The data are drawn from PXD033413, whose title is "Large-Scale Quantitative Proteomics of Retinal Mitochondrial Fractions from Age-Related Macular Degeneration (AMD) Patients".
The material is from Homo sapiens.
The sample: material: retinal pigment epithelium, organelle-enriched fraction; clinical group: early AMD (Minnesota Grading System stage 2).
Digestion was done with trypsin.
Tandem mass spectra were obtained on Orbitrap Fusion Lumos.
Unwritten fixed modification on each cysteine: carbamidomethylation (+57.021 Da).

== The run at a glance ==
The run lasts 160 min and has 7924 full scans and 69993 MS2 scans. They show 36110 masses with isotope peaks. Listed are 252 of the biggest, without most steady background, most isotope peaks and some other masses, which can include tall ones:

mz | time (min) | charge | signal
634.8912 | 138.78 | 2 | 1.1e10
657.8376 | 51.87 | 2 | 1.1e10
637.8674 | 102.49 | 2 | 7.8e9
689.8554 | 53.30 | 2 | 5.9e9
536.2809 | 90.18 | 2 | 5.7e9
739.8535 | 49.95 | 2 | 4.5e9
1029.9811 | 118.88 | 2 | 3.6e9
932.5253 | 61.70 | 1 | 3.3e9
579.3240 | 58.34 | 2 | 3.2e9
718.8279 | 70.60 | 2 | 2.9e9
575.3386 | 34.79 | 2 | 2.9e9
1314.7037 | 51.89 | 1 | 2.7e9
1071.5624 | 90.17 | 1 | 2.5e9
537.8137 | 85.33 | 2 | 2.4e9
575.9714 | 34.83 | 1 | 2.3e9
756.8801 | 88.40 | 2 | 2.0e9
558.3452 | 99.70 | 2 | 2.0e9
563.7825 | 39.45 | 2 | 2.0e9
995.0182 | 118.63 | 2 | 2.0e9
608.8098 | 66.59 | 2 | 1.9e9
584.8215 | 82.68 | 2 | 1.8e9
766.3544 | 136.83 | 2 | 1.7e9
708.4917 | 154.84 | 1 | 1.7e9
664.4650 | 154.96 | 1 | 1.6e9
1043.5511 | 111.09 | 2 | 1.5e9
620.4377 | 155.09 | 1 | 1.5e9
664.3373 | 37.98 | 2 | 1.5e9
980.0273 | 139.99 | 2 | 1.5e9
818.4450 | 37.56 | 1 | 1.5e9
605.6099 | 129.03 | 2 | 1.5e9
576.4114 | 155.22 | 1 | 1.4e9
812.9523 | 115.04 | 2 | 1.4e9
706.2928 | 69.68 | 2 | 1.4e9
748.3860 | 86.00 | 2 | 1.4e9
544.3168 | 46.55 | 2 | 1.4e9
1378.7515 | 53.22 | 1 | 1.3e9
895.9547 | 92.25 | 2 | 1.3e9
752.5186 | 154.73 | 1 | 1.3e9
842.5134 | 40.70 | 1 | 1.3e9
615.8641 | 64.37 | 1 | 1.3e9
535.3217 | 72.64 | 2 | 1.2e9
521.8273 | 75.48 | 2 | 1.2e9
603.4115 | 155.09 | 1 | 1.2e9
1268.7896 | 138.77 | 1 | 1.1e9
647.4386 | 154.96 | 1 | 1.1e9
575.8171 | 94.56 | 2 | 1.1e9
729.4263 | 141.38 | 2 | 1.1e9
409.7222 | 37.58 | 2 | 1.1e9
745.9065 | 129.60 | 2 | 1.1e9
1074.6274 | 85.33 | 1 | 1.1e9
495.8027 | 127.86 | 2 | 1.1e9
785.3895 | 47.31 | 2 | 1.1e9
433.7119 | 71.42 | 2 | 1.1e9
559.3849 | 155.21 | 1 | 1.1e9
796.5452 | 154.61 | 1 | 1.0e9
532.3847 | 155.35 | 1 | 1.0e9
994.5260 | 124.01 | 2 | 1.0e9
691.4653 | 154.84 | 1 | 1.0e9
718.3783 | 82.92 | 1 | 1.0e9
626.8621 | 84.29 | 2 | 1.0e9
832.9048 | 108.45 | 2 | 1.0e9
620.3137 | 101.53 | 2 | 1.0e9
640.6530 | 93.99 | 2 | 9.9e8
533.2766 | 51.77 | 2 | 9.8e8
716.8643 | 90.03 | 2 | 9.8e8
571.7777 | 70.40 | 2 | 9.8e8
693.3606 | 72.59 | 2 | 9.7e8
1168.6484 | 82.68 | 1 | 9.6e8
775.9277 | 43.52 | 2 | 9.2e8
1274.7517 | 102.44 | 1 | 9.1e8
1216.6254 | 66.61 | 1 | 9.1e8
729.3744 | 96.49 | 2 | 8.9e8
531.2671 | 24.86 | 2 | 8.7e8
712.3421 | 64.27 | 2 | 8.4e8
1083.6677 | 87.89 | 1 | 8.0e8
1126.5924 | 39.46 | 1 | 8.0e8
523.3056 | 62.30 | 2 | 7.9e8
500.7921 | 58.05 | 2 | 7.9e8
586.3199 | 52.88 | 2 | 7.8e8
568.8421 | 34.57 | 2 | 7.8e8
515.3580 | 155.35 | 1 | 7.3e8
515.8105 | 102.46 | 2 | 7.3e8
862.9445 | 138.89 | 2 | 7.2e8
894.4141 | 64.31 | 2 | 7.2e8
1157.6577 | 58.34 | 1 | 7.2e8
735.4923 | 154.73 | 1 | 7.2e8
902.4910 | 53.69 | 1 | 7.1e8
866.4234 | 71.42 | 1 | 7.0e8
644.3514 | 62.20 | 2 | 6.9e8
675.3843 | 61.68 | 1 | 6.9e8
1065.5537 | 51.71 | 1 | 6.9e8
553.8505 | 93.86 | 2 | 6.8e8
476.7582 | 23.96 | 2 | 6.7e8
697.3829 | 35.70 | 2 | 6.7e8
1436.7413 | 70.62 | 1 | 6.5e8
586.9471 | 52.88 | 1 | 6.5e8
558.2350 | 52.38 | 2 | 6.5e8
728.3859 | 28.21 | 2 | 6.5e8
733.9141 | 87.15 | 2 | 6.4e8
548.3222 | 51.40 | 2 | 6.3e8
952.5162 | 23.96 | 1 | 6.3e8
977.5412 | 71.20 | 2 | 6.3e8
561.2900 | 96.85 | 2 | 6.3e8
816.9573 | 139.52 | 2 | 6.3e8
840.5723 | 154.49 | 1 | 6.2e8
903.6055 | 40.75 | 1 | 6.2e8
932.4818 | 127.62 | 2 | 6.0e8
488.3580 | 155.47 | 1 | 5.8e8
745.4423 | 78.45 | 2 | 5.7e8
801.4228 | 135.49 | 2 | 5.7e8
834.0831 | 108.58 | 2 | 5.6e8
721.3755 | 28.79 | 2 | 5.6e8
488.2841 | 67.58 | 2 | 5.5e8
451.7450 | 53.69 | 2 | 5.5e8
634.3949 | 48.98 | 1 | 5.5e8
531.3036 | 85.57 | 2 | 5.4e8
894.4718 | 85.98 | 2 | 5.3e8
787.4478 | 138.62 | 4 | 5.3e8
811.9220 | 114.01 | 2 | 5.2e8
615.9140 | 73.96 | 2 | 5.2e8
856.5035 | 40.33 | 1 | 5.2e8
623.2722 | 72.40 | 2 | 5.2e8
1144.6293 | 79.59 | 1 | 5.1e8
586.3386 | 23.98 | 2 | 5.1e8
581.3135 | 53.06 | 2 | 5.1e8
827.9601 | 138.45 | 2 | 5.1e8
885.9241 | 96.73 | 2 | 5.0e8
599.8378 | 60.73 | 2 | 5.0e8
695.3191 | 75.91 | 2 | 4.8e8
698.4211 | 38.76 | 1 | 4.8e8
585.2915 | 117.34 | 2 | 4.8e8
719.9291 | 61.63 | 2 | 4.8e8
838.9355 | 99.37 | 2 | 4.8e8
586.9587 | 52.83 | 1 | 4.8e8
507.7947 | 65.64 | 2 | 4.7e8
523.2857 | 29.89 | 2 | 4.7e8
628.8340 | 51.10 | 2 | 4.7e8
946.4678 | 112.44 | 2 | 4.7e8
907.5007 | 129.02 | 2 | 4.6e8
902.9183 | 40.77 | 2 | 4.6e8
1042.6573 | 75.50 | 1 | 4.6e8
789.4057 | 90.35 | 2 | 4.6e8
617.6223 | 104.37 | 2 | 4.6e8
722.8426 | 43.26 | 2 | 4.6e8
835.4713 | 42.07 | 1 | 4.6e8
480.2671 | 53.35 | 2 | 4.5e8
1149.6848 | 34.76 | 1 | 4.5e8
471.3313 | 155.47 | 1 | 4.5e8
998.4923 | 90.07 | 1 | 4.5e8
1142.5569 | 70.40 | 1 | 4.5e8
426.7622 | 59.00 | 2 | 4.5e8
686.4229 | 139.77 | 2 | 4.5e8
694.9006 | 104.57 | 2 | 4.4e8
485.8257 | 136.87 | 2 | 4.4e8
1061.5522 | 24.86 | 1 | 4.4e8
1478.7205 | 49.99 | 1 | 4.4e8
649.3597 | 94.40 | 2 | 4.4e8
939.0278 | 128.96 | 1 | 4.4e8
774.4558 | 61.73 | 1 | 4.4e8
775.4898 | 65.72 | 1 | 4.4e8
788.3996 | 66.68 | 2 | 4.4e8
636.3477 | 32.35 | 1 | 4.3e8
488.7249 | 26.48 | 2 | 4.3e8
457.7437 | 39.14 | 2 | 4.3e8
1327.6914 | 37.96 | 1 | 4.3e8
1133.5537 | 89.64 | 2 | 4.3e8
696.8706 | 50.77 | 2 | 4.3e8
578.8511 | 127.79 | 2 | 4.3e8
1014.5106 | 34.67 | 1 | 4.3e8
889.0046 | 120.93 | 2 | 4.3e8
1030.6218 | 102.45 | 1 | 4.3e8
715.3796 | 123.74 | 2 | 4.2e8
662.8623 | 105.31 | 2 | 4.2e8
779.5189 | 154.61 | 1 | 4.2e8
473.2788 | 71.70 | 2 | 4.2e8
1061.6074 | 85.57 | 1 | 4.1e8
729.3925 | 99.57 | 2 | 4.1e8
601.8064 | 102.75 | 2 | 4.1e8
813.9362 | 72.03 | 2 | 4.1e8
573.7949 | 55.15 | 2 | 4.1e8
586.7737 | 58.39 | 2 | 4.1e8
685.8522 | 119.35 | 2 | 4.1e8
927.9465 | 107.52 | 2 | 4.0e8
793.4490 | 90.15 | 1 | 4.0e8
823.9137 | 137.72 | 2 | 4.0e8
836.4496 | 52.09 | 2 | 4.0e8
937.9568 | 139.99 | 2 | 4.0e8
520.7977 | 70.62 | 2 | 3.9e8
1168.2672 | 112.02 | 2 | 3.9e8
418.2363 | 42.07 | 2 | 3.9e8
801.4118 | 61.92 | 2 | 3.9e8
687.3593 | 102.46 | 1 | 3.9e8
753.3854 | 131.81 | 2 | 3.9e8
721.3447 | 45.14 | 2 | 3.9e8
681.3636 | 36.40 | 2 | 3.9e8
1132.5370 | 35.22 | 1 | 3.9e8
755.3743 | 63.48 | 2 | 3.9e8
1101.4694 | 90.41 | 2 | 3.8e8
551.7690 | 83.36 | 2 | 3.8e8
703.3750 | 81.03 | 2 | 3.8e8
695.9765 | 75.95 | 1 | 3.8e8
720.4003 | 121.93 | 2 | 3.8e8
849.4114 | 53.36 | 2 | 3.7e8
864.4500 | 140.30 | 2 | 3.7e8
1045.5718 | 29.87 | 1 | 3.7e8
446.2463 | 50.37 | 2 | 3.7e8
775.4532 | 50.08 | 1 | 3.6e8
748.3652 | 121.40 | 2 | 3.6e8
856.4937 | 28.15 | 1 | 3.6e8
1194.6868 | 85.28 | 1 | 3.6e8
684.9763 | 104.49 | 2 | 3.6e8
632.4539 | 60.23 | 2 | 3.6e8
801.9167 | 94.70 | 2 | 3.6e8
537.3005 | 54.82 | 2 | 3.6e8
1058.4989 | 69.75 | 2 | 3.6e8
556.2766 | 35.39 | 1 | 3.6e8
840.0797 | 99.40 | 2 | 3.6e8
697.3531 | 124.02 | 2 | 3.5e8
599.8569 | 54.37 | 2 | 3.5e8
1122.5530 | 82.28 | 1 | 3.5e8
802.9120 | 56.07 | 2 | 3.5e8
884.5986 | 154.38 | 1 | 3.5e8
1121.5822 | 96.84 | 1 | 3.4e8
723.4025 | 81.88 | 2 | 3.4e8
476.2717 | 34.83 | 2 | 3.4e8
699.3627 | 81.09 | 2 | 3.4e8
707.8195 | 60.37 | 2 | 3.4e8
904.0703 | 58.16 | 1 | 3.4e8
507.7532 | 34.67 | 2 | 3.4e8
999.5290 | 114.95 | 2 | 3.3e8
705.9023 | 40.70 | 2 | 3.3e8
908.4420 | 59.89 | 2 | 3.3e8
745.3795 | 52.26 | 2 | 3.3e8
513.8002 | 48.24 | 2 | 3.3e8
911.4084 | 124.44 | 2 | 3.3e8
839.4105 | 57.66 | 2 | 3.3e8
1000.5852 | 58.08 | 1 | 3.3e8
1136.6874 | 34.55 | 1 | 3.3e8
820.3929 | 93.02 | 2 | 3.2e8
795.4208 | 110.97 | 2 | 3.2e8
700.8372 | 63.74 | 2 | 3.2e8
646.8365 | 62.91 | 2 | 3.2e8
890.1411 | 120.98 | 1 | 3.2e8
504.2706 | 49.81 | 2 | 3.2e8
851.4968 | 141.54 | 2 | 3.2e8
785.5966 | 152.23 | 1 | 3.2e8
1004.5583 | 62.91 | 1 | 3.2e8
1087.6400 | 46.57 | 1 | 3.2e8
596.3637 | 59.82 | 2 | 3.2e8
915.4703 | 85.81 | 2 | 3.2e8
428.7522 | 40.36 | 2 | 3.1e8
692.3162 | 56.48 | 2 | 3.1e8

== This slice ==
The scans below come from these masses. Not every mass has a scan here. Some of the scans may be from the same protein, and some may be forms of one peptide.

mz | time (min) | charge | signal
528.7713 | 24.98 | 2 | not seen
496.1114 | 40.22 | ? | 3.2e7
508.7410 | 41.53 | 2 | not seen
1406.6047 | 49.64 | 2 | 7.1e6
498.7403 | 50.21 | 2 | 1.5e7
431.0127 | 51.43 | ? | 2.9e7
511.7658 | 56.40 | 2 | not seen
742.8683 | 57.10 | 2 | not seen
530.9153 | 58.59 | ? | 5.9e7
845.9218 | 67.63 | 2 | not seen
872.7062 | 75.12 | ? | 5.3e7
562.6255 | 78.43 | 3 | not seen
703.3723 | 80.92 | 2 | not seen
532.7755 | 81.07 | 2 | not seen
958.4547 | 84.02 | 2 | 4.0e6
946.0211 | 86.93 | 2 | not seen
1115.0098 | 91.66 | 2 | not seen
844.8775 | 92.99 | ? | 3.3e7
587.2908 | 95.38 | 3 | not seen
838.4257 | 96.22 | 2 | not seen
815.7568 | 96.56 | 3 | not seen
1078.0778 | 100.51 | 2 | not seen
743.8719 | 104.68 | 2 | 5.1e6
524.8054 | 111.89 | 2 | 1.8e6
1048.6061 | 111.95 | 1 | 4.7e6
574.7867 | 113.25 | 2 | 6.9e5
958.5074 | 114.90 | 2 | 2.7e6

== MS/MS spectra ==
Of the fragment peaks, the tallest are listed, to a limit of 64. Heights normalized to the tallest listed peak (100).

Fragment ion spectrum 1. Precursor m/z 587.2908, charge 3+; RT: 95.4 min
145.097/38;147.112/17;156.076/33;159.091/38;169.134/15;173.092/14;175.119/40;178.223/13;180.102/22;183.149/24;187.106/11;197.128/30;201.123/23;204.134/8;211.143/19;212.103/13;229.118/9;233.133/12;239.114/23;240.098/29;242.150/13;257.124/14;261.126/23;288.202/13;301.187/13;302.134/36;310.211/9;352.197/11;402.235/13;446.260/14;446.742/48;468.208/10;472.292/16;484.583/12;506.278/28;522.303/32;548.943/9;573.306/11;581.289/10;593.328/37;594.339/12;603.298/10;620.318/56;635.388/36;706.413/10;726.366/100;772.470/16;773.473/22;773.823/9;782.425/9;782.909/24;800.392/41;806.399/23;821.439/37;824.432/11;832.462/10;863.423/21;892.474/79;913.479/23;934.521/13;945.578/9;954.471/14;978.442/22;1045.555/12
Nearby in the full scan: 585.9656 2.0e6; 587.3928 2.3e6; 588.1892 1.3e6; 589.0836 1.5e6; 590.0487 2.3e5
Likeliest peptide: THLGLIM[Oxidation]DGWNSMIR
Conf.: 0.99
Identified fragments: immonium W (159.091); y(1) (175.119); b(2) (239.114); y(2) (288.202); b(3) (352.197); y(4) (506.278); b(5) (522.303); parent-H2O 3+ (581.289); y(5) (620.318); b(6) (635.388); b(7) (782.425); y(6) (806.399); y(7) (863.423); b(9) (954.471); y(8) (978.442)

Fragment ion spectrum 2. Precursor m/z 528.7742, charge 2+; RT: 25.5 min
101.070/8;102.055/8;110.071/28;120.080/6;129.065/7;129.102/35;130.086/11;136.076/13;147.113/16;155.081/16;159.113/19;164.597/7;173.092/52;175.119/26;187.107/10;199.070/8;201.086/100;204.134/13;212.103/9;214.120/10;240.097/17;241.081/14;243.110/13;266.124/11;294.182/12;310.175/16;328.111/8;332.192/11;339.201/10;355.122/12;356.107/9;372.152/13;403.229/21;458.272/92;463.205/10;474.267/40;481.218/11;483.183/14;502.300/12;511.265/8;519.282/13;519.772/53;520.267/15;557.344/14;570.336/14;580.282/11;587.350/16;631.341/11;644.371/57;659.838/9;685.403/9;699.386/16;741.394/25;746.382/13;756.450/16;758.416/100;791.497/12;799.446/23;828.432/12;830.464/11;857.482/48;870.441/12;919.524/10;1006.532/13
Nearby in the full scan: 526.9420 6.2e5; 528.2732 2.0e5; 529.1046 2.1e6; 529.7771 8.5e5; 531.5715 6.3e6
Likeliest peptide: QENQVPSVR
Conf.: 0.99
Identified fragments: a(1) (101.070); immonium E (102.055); y(1) (175.119); b(2)-H2O (240.097); b(2)-NH3 (241.081); b(3)-NH3 (355.122); b(3) (372.152); y(4) (458.272); b(4)-NH3 (483.183); parent-H2O 2+ (519.772); parent-NH3 2+ (520.267); y(5) (557.344); y(6) (685.403); y(7) (799.446)

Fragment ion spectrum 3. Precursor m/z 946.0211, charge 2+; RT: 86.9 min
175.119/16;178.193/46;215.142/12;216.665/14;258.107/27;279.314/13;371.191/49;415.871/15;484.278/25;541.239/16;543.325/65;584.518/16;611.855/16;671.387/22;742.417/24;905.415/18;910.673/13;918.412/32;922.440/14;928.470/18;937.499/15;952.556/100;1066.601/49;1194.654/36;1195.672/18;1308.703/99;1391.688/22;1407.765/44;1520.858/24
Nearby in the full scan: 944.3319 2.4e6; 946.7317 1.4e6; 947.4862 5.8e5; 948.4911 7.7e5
Likeliest peptide: QELLVNQNPIAQPLASR
Conf.: 0.99
Identified fragments: y(1) (175.119); b(2) (258.107); b(3) (371.191); b(4) (484.278); y(5) (543.325); y(6) (671.387); y(7) (742.417); parent-NH3 2+ (937.499); y(9) (952.556); y(10) (1066.601); y(11) (1194.654); y(12) (1308.703); y(13) (1407.765); y(14) (1520.858)

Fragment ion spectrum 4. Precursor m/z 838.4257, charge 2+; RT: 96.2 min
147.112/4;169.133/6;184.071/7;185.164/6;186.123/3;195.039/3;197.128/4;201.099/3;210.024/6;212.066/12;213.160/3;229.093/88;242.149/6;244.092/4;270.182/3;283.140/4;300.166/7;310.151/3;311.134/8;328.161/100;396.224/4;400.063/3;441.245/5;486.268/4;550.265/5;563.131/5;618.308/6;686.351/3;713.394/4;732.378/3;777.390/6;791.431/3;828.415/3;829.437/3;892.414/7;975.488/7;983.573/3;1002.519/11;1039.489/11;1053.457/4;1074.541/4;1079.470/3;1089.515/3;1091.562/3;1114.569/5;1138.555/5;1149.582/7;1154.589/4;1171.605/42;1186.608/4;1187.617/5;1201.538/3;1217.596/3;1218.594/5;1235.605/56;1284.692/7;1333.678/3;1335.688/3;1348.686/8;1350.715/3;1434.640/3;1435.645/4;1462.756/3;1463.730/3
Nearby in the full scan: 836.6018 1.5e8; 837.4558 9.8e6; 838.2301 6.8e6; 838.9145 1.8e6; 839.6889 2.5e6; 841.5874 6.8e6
Likeliest peptide: NNVLPVFDNLM[Oxidation]QQK
Conf.: 0.99
Identified fragments: y(1) (147.112); int(PV-CO) (169.133); int(VL-CO) (185.164); int(PV) (197.128); a(2) (201.099); b(2)-NH3 (212.066); int(VL) (213.160); b(2) (229.093); a(3) (300.166); b(3)-H2O (310.151); b(3)-NH3 (311.134); b(3) (328.161); b(4) (441.245); y(4)-CH4SO (486.268); y(4) (550.265); y(10) 2+ (618.308); int(PVFDNL) (686.351); y(6)-CH4SO (713.394); y(6) (777.390); y(7)-CH4SO (828.415); y(7) (892.414); y(8)-CH4SO (975.488); y(8) (1039.489); y(9) (1138.555); y(10)-CH4SO (1171.605); y(10)-H2O (1217.596); y(10)-H2O iso1 (1218.594); y(10) (1235.605); y(11)-CH4SO (1284.692); y(11) (1348.686)

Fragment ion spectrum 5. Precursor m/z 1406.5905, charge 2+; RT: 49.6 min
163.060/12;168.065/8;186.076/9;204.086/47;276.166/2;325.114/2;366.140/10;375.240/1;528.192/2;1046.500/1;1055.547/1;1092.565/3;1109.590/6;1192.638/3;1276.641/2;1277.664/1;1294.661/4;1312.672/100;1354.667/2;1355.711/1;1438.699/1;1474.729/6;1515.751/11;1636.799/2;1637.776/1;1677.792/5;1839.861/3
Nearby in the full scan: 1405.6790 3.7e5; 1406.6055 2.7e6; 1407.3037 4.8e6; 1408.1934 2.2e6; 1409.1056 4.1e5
Likeliest peptide: GSLSYLN[Glycan:HexNAc2Hex8]VTR
Conf.: 0.90
Identified fragments: ox HexNAc-2H2O (168.065); ox HexNAc-H2O (186.076); ox HexNAc (204.086); y(2) (276.166); ox HexHexNAc (366.140); y(3) (375.240); ox Hex2HexNAc (528.192); Y0 (1109.590); Y1 (1312.672); Y2 (1515.751); Y3 (1677.792); Y4 (1839.861)

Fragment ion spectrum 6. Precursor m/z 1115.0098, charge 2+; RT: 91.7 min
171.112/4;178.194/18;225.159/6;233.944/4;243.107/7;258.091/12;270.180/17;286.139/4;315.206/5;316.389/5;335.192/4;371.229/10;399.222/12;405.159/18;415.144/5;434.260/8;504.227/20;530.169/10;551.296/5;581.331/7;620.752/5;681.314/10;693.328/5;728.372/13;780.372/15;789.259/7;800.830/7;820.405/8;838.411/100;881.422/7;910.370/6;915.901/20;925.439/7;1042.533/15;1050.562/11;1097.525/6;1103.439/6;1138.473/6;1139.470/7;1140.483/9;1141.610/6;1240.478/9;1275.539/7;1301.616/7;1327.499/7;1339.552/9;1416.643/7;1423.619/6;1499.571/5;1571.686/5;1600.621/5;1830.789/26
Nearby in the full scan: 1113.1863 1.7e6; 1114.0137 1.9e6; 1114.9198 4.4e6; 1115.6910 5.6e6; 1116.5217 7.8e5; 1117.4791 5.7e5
Likeliest peptide: LGVEPSDDDCVSVQHVCTIV
Conf.: 0.90
Identified fragments: b(2) (171.112); b(3) (270.180); int(GVE) (286.139); a(4) (371.229); b(4) (399.222); int(PSDD) (415.144); int(PSDDD) (530.169); y(6) (728.372); b(9)-H2O (910.370); y(16) 2+ (915.901); y(9) (1042.533); y(11) (1301.616); y(12) (1416.643); y(16) (1830.789)

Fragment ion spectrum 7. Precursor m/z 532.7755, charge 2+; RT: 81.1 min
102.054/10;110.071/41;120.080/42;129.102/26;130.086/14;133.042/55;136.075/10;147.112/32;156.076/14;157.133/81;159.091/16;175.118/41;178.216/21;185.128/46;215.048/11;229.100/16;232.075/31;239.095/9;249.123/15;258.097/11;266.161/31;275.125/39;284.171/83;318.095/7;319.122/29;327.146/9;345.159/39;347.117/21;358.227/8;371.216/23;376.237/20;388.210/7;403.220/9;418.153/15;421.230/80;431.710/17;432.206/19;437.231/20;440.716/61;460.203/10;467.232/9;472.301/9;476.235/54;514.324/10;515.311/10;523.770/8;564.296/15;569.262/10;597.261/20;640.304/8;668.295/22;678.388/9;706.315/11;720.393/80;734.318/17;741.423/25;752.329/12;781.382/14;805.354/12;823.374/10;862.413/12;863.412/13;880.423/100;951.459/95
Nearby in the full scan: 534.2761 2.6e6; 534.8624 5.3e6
Likeliest peptide: IACWIHHK
Conf.: 0.99
Identified fragments: immonium H (110.071); y(1)-H2O (129.102); y(1)-NH3 (130.086); immonium C(cam) (133.042); y(1) (147.112); a(2) (157.133); immonium W (159.091); b(2) (185.128); int(AC) (232.075); y(2)-H2O (266.161); int(HH) (275.125); y(2) (284.171); int(CW-CO) (319.122); b(3)-H2O (327.146); b(3) (345.159); int(CW) (347.117); int(IHH) (388.210); y(3)-H2O (403.220); int(ACW) (418.153); y(3) (421.230); y(6)-NH3 2+ (432.206); int(WIH) (437.231); y(6) 2+ (440.716); int(CWI) (460.203); y(7) 2+ (476.235); parent-H2O 2+ (523.770); int(CWIH) (597.261); y(5) (720.393); b(6) (781.382); y(6) (880.423); y(7) (951.459)

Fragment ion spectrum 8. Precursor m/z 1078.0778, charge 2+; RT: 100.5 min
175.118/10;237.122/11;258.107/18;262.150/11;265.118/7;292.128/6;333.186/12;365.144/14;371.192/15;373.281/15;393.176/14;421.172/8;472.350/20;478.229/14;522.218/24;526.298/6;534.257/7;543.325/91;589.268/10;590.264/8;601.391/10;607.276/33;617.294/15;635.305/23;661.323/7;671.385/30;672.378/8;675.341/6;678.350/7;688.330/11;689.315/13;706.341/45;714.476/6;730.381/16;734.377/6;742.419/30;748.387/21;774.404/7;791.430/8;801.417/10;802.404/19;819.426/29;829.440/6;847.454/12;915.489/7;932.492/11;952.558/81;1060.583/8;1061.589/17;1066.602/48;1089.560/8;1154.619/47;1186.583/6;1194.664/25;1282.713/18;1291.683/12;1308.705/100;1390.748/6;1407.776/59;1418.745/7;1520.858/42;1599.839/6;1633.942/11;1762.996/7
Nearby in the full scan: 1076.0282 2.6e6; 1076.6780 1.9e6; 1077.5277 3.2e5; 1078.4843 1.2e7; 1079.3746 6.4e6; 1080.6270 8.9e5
Compared with scan 3, the neutral mass is about 264.11 Da heavier. Shared peaks include that scan's y(6), y(7), y(9), y(10), y(11), y(12), y(13) and y(14). Shifted by that mass: that scan's b(2) to 522.218 (b(4) here), b(3) to 635.305 (b(5) here), b(4) to 748.387 (b(6) here).
Likeliest peptide: TYQELLVNQNPIAQPLASR
Conf.: 0.99
Identified fragments: y(1) (175.118); a(2) (237.122); int(QE) (258.107); y(2) (262.150); b(2) (265.118); int(YQ) (292.128); y(3) (333.186); int(QEL) (371.192); b(3) (393.176); int(YQE) (421.172); b(4) (522.218); y(5)-NH3 (526.298); int(YQEL) (534.257); y(5) (543.325); b(5)-H2O (617.294); b(5) (635.305); y(6) (671.385); b(6)-H2O (730.381); y(7) (742.419); b(6) (748.387); b(7)-H2O (829.440); b(7) (847.454); y(9) (952.558); y(10) (1066.602); b(9) (1089.560); b(10)-NH3 (1186.583); y(11) (1194.664); y(12)-NH3 (1291.683); y(12) (1308.705); y(13)-NH3 (1390.748); y(13) (1407.776); y(14) (1520.858); y(15) (1633.942); y(16) (1762.996)

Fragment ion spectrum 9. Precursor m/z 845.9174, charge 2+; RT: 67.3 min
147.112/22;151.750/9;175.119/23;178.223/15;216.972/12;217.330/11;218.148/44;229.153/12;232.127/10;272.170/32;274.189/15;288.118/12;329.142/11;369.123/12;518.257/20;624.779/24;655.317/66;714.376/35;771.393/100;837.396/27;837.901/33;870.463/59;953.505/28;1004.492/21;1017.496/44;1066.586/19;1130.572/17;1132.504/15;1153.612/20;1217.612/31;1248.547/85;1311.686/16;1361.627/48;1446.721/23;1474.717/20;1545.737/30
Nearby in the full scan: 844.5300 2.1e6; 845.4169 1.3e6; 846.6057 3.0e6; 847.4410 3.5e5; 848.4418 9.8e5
Likeliest peptide: VDTGTSLM[Oxidation]VGPVDEVR
Conf.: 0.99
Identified fragments: y(1) (175.119); y(2) (274.189); y(4) (518.257); y(6) (714.376); y(7) (771.393); parent-NH3 2+ (837.396); parent-NH3 2+ iso1 (837.901); y(8) (870.463); y(9)-CH4SO (953.505); y(9) (1017.496); y(10)-CH4SO (1066.586); y(10) (1130.572); y(11)-CH4SO (1153.612); y(11) (1217.612); y(13)-CH4SO (1311.686)

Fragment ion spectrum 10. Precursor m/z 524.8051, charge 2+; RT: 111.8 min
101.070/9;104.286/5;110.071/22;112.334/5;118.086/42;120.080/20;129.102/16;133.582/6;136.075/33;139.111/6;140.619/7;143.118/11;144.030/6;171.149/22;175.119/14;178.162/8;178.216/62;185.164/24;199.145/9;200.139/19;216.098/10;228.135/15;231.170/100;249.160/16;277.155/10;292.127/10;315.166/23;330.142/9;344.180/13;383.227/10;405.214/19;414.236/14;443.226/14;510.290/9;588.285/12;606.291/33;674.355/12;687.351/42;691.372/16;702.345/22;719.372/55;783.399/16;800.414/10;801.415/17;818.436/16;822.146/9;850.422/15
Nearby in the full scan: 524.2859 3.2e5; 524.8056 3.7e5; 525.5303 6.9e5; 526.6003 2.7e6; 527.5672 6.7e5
Likeliest peptide: LYQSNLVLV
Conf.: 0.99
Identified fragments: immonium Q (101.070); y(1) (118.086); immonium Y (136.075); int(NL-CO) (200.139); int(QS) (216.098); int(NL) (228.135); y(2) (231.170); a(2) (249.160); b(2) (277.155); int(YQ) (292.127); int(SNL) (315.166); int(QSN) (330.142); b(3) (405.214); int(SNLV) (414.236); int(QSNL) (443.226); b(5)-H2O (588.285); b(5) (606.291); b(6)-NH3 (702.345); b(6) (719.372); b(7)-NH3 (801.415); b(7) (818.436)

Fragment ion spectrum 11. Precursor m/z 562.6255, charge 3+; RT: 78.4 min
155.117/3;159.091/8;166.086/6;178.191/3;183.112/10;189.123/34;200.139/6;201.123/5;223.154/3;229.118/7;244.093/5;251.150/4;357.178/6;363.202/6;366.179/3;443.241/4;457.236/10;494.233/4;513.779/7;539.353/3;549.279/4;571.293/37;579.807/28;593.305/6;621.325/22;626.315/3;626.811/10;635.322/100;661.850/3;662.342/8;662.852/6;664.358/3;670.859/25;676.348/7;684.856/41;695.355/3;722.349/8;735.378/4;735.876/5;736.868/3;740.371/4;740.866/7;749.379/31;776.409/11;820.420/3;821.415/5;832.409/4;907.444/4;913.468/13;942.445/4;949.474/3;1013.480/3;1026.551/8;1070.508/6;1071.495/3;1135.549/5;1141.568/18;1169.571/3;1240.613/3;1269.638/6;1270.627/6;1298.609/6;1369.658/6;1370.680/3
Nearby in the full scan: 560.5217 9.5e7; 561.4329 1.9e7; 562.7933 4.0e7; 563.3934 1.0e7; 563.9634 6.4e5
Likeliest peptide: KAYWQVHLDQVEVA
Conf.: 0.99
Identified fragments: immonium W (159.091); b(2)-NH3 (183.112); y(2) (189.123); b(2) (200.139); int(LD-CO) (201.123); int(HL-CO) (223.154); int(LD) (229.118); int(DQ) (244.093); int(HL) (251.150); int(LDQ) (357.178); b(3) (363.202); int(HLD) (366.179); b(7) 2+ (457.236); int(HLDQ) (494.233); b(8) 2+ (513.779); b(4) (549.279); b(9) 2+ (571.293); b(10)-H2O 2+ (626.315); b(10)-NH3 2+ (626.811); b(10) 2+ (635.322); y(11) 2+ (662.342); b(11)-NH3 2+ (676.348); b(11) 2+ (684.856); b(12)-H2O 2+ (740.371); b(12)-NH3 2+ (740.866); b(12) 2+ (749.379); b(6) (776.409); b(7) (913.468); b(8) (1026.551); b(9) (1141.568); b(10) (1269.638)

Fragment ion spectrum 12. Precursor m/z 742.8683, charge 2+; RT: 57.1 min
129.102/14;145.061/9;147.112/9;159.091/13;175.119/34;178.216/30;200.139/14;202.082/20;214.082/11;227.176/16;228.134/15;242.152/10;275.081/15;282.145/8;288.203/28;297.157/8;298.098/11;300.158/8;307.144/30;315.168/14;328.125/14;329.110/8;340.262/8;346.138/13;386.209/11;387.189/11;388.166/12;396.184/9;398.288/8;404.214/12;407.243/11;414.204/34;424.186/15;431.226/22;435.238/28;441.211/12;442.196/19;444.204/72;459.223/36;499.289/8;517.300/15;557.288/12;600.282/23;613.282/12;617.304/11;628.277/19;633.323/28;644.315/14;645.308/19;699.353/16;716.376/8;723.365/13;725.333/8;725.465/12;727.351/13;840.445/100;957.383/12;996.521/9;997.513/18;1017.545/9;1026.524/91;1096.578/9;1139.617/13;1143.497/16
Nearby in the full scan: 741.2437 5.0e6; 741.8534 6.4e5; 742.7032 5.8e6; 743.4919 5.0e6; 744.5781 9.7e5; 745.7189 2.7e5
Likeliest peptide: GSSNLWVPSIHCK
Conf.: 0.99
Identified fragments: y(1)-H2O (129.102); b(2) (145.061); y(1) (147.112); immonium W (159.091); int(NL-CO) (200.139); int(SN) (202.082); b(3)-H2O (214.082); int(NL) (228.134); int(SNL-H2O) (297.157); int(HC) (298.098); y(2) (307.144); int(SNL) (315.168); b(4)-H2O (328.125); b(4)-NH3 (329.110); b(4) (346.138); a(5) (431.226); int(PSIH) (435.238); b(5)-H2O (441.211); b(5)-NH3 (442.196); y(3) (444.204); b(5) (459.223); y(4) (557.288); a(6) (617.304); b(6)-NH3 (628.277); y(5) (644.315); b(6) (645.308); y(6)-H2O (723.365); b(7)-NH3 (727.351); y(7) (840.445); y(8) (1026.524); y(9) (1139.617)

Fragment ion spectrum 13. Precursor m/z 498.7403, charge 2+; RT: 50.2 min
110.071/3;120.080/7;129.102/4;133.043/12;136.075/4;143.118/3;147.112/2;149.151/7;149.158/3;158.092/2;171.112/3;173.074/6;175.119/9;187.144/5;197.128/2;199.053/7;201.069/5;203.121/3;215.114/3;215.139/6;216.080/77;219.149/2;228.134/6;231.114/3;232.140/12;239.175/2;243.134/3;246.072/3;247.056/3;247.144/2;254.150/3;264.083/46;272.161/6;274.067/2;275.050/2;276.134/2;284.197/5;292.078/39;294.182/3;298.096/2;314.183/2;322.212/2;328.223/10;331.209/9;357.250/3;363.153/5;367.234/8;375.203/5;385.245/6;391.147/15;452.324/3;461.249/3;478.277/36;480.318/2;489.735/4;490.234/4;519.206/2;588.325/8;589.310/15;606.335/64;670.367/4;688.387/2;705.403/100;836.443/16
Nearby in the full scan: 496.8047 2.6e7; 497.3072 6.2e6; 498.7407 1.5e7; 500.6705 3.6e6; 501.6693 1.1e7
Likeliest peptide: CMVQFVGR
Conf.: 0.99
Identified fragments: immonium F (120.080); a(1) (133.043); y(1)-NH3 (158.092); y(1) (175.119); int(MV-CO) (203.121); y(2)-NH3 (215.114); int(FV-CO) (219.149); int(VQ) (228.134); int(MV) (231.114); y(2) (232.140); int(FV) (247.144); a(2) (264.083); b(2)-H2O (274.067); int(QF) (276.134); b(2) (292.078); y(3)-NH3 (314.183); y(3) (331.209); a(3) (363.153); int(VQF) (375.203); b(3) (391.147); y(4)-NH3 (461.249); y(4) (478.277); parent-H2O 2+ (489.735); parent-H2O 2+ iso1 (490.234); b(4) (519.206); y(5)-NH3 (589.310); y(5) (606.335); y(6) (705.403); y(7) (836.443)

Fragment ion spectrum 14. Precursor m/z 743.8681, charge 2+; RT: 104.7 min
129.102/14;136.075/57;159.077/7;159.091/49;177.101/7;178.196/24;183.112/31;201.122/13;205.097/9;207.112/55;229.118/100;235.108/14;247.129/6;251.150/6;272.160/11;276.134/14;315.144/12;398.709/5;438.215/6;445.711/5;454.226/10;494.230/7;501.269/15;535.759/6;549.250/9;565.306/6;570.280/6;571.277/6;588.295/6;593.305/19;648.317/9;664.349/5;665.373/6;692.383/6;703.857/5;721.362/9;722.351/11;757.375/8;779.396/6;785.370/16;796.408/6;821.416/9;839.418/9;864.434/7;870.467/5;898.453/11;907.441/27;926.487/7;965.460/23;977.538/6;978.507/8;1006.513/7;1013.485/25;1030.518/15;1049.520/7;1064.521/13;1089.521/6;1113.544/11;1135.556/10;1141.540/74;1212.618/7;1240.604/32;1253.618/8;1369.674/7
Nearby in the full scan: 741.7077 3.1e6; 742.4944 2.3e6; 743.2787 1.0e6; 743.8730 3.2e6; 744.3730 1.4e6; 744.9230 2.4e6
Likeliest peptide: AYWQVHLDQVEV
Conf.: 0.99
Identified fragments: immonium Y (136.075); immonium W (159.091); a(2) (207.112); y(2)-H2O (229.118); b(2) (235.108); y(2) (247.129); int(HL) (251.150); int(WQ) (315.144); b(4) (549.250); b(9) 2+ (571.277); b(5) (648.317); a(6) (757.375); b(6) (785.370); y(7)-H2O (821.416); y(7) (839.418); a(7) (870.467); b(7) (898.453); b(8) (1013.485); y(9)-NH3 (1049.520); a(9) (1113.544); b(9) (1141.540); a(10) (1212.618); b(10) (1240.604); b(11) (1369.674)

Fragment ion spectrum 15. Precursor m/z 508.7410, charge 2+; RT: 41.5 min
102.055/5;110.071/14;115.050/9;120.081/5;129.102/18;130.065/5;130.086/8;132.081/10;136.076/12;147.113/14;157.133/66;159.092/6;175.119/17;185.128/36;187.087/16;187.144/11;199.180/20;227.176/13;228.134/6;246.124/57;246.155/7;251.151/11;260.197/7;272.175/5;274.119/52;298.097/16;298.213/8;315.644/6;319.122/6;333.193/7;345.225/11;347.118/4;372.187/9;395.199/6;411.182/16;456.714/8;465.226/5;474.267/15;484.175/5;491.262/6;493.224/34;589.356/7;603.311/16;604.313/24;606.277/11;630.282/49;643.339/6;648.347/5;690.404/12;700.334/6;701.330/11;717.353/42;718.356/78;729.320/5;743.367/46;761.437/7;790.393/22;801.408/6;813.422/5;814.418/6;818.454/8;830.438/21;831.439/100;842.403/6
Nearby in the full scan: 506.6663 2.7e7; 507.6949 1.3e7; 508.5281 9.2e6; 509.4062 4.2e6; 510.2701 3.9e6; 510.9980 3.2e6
Likeliest peptide: SWIHCWK
Conf.: 0.99
Identified fragments: immonium H (110.071); y(1)-H2O (129.102); y(1)-NH3 (130.086); y(1) (147.113); immonium W (159.092); a(2) (246.124); b(2) (274.119); y(4) 2+ (315.644); y(2) (333.193); y(5) 2+ (372.187); int(IHC) (411.182); y(6)-NH3 2+ (456.714); y(6) 2+ (465.226); int(HCW) (484.175); y(3) (493.224); y(4) (630.282); y(5) (743.367)

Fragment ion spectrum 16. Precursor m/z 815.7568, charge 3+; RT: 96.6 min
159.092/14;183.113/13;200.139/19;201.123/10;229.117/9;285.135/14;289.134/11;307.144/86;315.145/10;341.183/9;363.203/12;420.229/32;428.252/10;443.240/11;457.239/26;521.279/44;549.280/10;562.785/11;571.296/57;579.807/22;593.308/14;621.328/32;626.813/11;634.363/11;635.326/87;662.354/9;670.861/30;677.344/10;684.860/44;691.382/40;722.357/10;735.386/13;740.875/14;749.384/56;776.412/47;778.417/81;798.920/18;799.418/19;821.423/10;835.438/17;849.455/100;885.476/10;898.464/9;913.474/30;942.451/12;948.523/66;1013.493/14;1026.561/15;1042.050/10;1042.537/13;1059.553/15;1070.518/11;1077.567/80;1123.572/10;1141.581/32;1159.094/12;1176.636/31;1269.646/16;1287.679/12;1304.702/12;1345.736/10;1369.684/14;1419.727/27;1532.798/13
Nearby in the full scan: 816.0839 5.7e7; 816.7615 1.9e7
Relative to scan 11, the neutral mass is about 759.39 Da heavier. The peaks in common include that scan's b(7) 2+, b(8), b(9), b(9) 2+, b(10), b(10) 2+, b(11) 2+ and b(12) 2+. Moved by the same mass, divided by the ion's charge: scan 11's y(2) to 948.523 (y(9) here), y(11) 2+ to 1042.050 (y(18) 2+ here).
Likeliest peptide: KAYWQVHLDQVEVASGLTLCK
Conf.: 0.99
Identified fragments: immonium W (159.092); b(2)-NH3 (183.113); b(2) (200.139); int(LD-CO) (201.123); int(LD) (229.117); y(2)-H2O (289.134); y(2) (307.144); int(WQ) (315.145); b(3) (363.203); y(3) (420.229); b(7) 2+ (457.239); y(4) (521.279); b(4) (549.280); b(9)-NH3 2+ (562.785); b(9) 2+ (571.296); b(10)-NH3 2+ (626.813); y(5) (634.363); b(10) 2+ (635.326); b(5) (677.344); b(11) 2+ (684.860); y(6) (691.382); b(12)-NH3 2+ (740.875); b(12) 2+ (749.384); b(6) (776.412); y(7) (778.417); b(13) 2+ (798.920); b(13) 2+ iso1 (799.418); y(15) 2+ (835.438); y(8) (849.455); a(7) (885.476); b(7) (913.474); y(9) (948.523); b(8) (1026.561); y(18) 2+ (1042.050); y(10)-H2O (1059.553); y(10) (1077.567); y(19) 2+ (1123.572); b(9) (1141.581); y(20) 2+ (1159.094); y(11) (1176.636); b(10) (1269.646); y(12)-NH3 (1287.679); y(12) (1304.702); y(13) (1419.727); y(14) (1532.798)

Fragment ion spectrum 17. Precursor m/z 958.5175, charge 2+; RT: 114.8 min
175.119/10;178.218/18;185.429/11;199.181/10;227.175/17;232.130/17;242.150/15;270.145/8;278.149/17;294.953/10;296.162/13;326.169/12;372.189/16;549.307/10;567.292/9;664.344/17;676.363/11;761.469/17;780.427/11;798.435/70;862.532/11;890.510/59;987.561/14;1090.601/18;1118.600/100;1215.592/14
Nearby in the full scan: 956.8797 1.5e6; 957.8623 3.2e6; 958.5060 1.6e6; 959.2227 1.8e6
Likeliest peptide: LLIQVGHEPMPPTLGTNV
Conf.: 0.90
Identified fragments: a(2) (199.181); b(2) (227.175); y(2) (232.130); int(IQ) (242.150); int(PPT-H2O) (278.149); int(PPT) (296.162); y(4)-H2O (372.189); b(7) (761.469); y(8)-H2O (780.427); y(8) (798.435); b(8) (890.510); b(9) (987.561); a(10) (1090.601); b(10) (1118.600)

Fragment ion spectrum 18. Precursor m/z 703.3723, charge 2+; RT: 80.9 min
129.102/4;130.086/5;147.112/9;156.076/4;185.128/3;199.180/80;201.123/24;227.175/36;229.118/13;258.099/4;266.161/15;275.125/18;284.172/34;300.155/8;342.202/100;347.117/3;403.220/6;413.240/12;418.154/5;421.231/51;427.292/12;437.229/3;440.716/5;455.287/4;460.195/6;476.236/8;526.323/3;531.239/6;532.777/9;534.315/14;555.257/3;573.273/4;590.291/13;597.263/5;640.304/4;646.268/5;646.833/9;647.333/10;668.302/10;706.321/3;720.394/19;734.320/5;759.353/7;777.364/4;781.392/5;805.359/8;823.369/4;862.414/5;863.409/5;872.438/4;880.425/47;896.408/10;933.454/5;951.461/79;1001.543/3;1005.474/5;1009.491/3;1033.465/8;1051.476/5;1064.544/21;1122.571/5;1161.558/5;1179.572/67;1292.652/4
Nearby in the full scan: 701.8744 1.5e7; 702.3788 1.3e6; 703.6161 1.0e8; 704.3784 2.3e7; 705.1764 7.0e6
Against scan 7, the neutral mass is about 341.19 Da heavier. Recurring here: scan 7's y(1), y(2), y(3), y(5), y(6), y(6) 2+, y(7) and y(7) 2+. Moved by the same mass: that scan's b(2) to 526.323 (b(5) here), b(6) to 1122.571 (b(9) here).
Likeliest peptide: LLDIACWIHHK
Conf.: 0.99
Identified fragments: y(1)-H2O (129.102); y(1)-NH3 (130.086); y(1) (147.112); int(IA) (185.128); a(2) (199.180); int(LD-CO) (201.123); b(2) (227.175); int(LD) (229.118); y(2)-H2O (266.161); int(HH) (275.125); y(2) (284.172); int(DIA) (300.155); b(3) (342.202); int(CW) (347.117); y(3)-H2O (403.220); int(LDIA) (413.240); int(ACW) (418.154); y(3) (421.231); a(4) (427.292); int(WIH) (437.229); y(6) 2+ (440.716); b(4) (455.287); y(7) 2+ (476.236); b(5) (526.323); int(IACW) (531.239); y(8) 2+ (532.777); y(4) (534.315); y(9) 2+ (590.291); int(CWIH) (597.263); y(10) 2+ (646.833); y(10) 2+ iso1 (647.333); y(5) (720.394); b(7) (872.438); y(6) (880.425); y(7) (951.461); y(8) (1064.544); b(9) (1122.571); y(9)-H2O (1161.558); y(9) (1179.572); y(10) (1292.652)

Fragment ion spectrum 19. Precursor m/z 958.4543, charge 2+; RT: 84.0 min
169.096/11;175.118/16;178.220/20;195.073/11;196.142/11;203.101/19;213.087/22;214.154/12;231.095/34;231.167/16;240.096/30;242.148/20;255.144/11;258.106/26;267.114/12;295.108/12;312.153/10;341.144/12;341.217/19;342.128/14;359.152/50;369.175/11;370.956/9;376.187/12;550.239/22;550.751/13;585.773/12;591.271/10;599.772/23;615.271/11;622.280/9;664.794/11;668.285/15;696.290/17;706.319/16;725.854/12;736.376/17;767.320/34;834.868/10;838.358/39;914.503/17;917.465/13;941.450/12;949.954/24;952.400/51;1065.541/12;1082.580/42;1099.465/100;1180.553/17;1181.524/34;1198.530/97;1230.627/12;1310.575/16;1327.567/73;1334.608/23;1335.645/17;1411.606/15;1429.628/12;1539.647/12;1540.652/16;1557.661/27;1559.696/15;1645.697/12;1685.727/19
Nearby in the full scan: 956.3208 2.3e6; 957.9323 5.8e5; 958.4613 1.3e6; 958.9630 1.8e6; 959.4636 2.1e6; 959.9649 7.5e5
Likeliest peptide: GIDSEGHAANFVETEQIV
Conf.: 0.99
Identified fragments: int(ET-CO) (203.101); int(QI-CO) (214.154); int(ET) (231.095); y(2) (231.167); int(EQ-H2O) (240.096); int(QI) (242.148); int(EQ) (258.106); int(TEQ-H2O) (341.144); int(TEQ) (359.152); b(11) 2+ (550.239); b(12) 2+ (599.772); b(7) (696.290); b(8) (767.320); b(9) (838.358); b(10) (952.400); b(11) (1099.465); b(12)-NH3 (1181.524); b(12) (1198.530); b(13) (1327.567); b(14)-NH3 (1411.606); b(15)-H2O (1539.647); b(15)-NH3 (1540.652); b(15) (1557.661); b(16) (1685.727)

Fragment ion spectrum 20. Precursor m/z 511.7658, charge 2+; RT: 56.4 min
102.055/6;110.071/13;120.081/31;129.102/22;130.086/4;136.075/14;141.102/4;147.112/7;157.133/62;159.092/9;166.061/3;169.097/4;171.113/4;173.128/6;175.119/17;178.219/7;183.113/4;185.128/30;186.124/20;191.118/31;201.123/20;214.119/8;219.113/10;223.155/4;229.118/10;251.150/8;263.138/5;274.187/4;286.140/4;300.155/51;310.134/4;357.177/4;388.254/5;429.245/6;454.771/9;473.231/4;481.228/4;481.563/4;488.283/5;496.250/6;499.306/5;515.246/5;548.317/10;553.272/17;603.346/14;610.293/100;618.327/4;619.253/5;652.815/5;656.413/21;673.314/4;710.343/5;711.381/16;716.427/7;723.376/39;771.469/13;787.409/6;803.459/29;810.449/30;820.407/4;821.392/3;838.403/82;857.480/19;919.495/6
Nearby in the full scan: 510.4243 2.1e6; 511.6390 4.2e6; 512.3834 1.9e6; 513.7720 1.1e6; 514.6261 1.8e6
Likeliest peptide: ALDLGGSSFR
Conf.: 0.99
Identified fragments: immonium F (120.081); a(2) (157.133); int(LG) (171.113); y(1) (175.119); b(2) (185.128); int(LD-CO) (201.123); int(LD) (229.118); int(DLG) (286.140); b(3) (300.155); y(4) (496.250); y(5) (553.272); y(6) (610.293); y(7) (723.376); y(8) (838.403)

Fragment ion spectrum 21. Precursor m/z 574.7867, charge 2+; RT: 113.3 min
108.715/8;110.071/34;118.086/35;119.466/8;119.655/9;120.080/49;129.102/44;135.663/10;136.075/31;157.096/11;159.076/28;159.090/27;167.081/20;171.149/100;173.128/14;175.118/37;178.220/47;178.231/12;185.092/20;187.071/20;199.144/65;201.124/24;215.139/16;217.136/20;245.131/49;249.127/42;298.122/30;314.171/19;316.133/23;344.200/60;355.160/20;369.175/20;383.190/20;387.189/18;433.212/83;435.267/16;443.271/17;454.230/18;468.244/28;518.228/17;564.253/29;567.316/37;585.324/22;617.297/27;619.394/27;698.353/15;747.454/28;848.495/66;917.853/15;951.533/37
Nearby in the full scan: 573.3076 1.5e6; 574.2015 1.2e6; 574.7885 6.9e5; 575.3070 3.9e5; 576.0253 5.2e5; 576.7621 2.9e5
Likeliest peptide: VVDASIMPSMV
Conf.: 0.99
Identified fragments: y(1) (118.086); a(2) (171.149); b(2) (199.144); y(2) (249.127); int(MPS-H2O) (298.122); b(3) (314.171); int(MPS) (316.133); int(DASI) (387.189); y(4) (433.212); b(5)-H2O (454.230); y(5) (564.253); b(6)-H2O (567.316); b(6) (585.324); b(7)-H2O (698.353)

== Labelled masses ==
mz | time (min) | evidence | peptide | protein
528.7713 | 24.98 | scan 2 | QENQVPSVR | PHKA1
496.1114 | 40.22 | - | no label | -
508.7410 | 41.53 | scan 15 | SWIHCWK | MTCH1
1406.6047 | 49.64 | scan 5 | GSLSYLN[Glycan:HexNAc2Hex8]VTR | CTSD
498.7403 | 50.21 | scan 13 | CMVQFVGR | MTCH1
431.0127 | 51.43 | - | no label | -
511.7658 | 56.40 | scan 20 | ALDLGGSSFR | HK1
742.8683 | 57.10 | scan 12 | GSSNLWVPSIHCK | CTSD
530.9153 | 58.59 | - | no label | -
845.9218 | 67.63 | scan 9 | VDTGTSLM[Oxidation]VGPVDEVR | CTSD
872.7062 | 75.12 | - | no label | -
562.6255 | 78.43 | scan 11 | KAYWQVHLDQVEVA | CTSD
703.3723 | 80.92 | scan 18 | LLDIACWIHHK | CTSD
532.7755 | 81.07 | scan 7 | IACWIHHK | CTSD
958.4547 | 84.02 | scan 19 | GIDSEGHAANFVETEQIV | SACM1L
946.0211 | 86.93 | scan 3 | QELLVNQNPIAQPLASR | NHP2
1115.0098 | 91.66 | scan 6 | LGVEPSDDDCVSVQHVCTIV | HK1
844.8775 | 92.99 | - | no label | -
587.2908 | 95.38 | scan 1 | THLGLIM[Oxidation]DGWNSMIR | SACM1L
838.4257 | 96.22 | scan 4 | NNVLPVFDNLM[Oxidation]QQK | CTSD
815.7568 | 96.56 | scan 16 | KAYWQVHLDQVEVASGLTLCK | CTSD
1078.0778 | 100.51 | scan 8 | TYQELLVNQNPIAQPLASR | NHP2
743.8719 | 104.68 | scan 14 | AYWQVHLDQVEV | CTSD
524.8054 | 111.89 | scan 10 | LYQSNLVLV | ECI1
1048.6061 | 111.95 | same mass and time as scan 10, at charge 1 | LYQSNLVLV | ECI1
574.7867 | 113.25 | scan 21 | VVDASIMPSMV | CHDH
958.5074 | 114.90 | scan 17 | LLIQVGHEPMPPTLGTNV | MTCH1

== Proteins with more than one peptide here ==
- Scans 1 and 19: 2 peptides of Phosphatidylinositol-3-phosphatase SAC1 (SACM1L, Q9NTJ5). These scans cover residues 227-244 and 466-480 of its 587 residues.
- Scans 3 and 8: 2 peptides of H/ACA ribonucleoprotein complex subunit 2 (NHP2, Q9NX24). These scans cover residues 23-41 of its 153 residues.
- Scans 4, 5, 7, 9, 11, 12, 14, 16 and 18: 9 peptides of Cathepsin D (CTSD, P07339). These scans cover residues 99-122, 209-222, 257-287 and 294-309 of its 412 residues.
- Scans 6 and 20: 2 peptides of Hexokinase-1 (HK1, P19367). These scans cover residues 82-91 and 359-378 of its 917 residues.
- Scans 13, 15 and 17: 3 peptides of Mitochondrial carrier homolog 1 (MTCH1, Q9NZJ7). These scans cover residues 104-121, 222-229 and 355-361 of its 389 residues.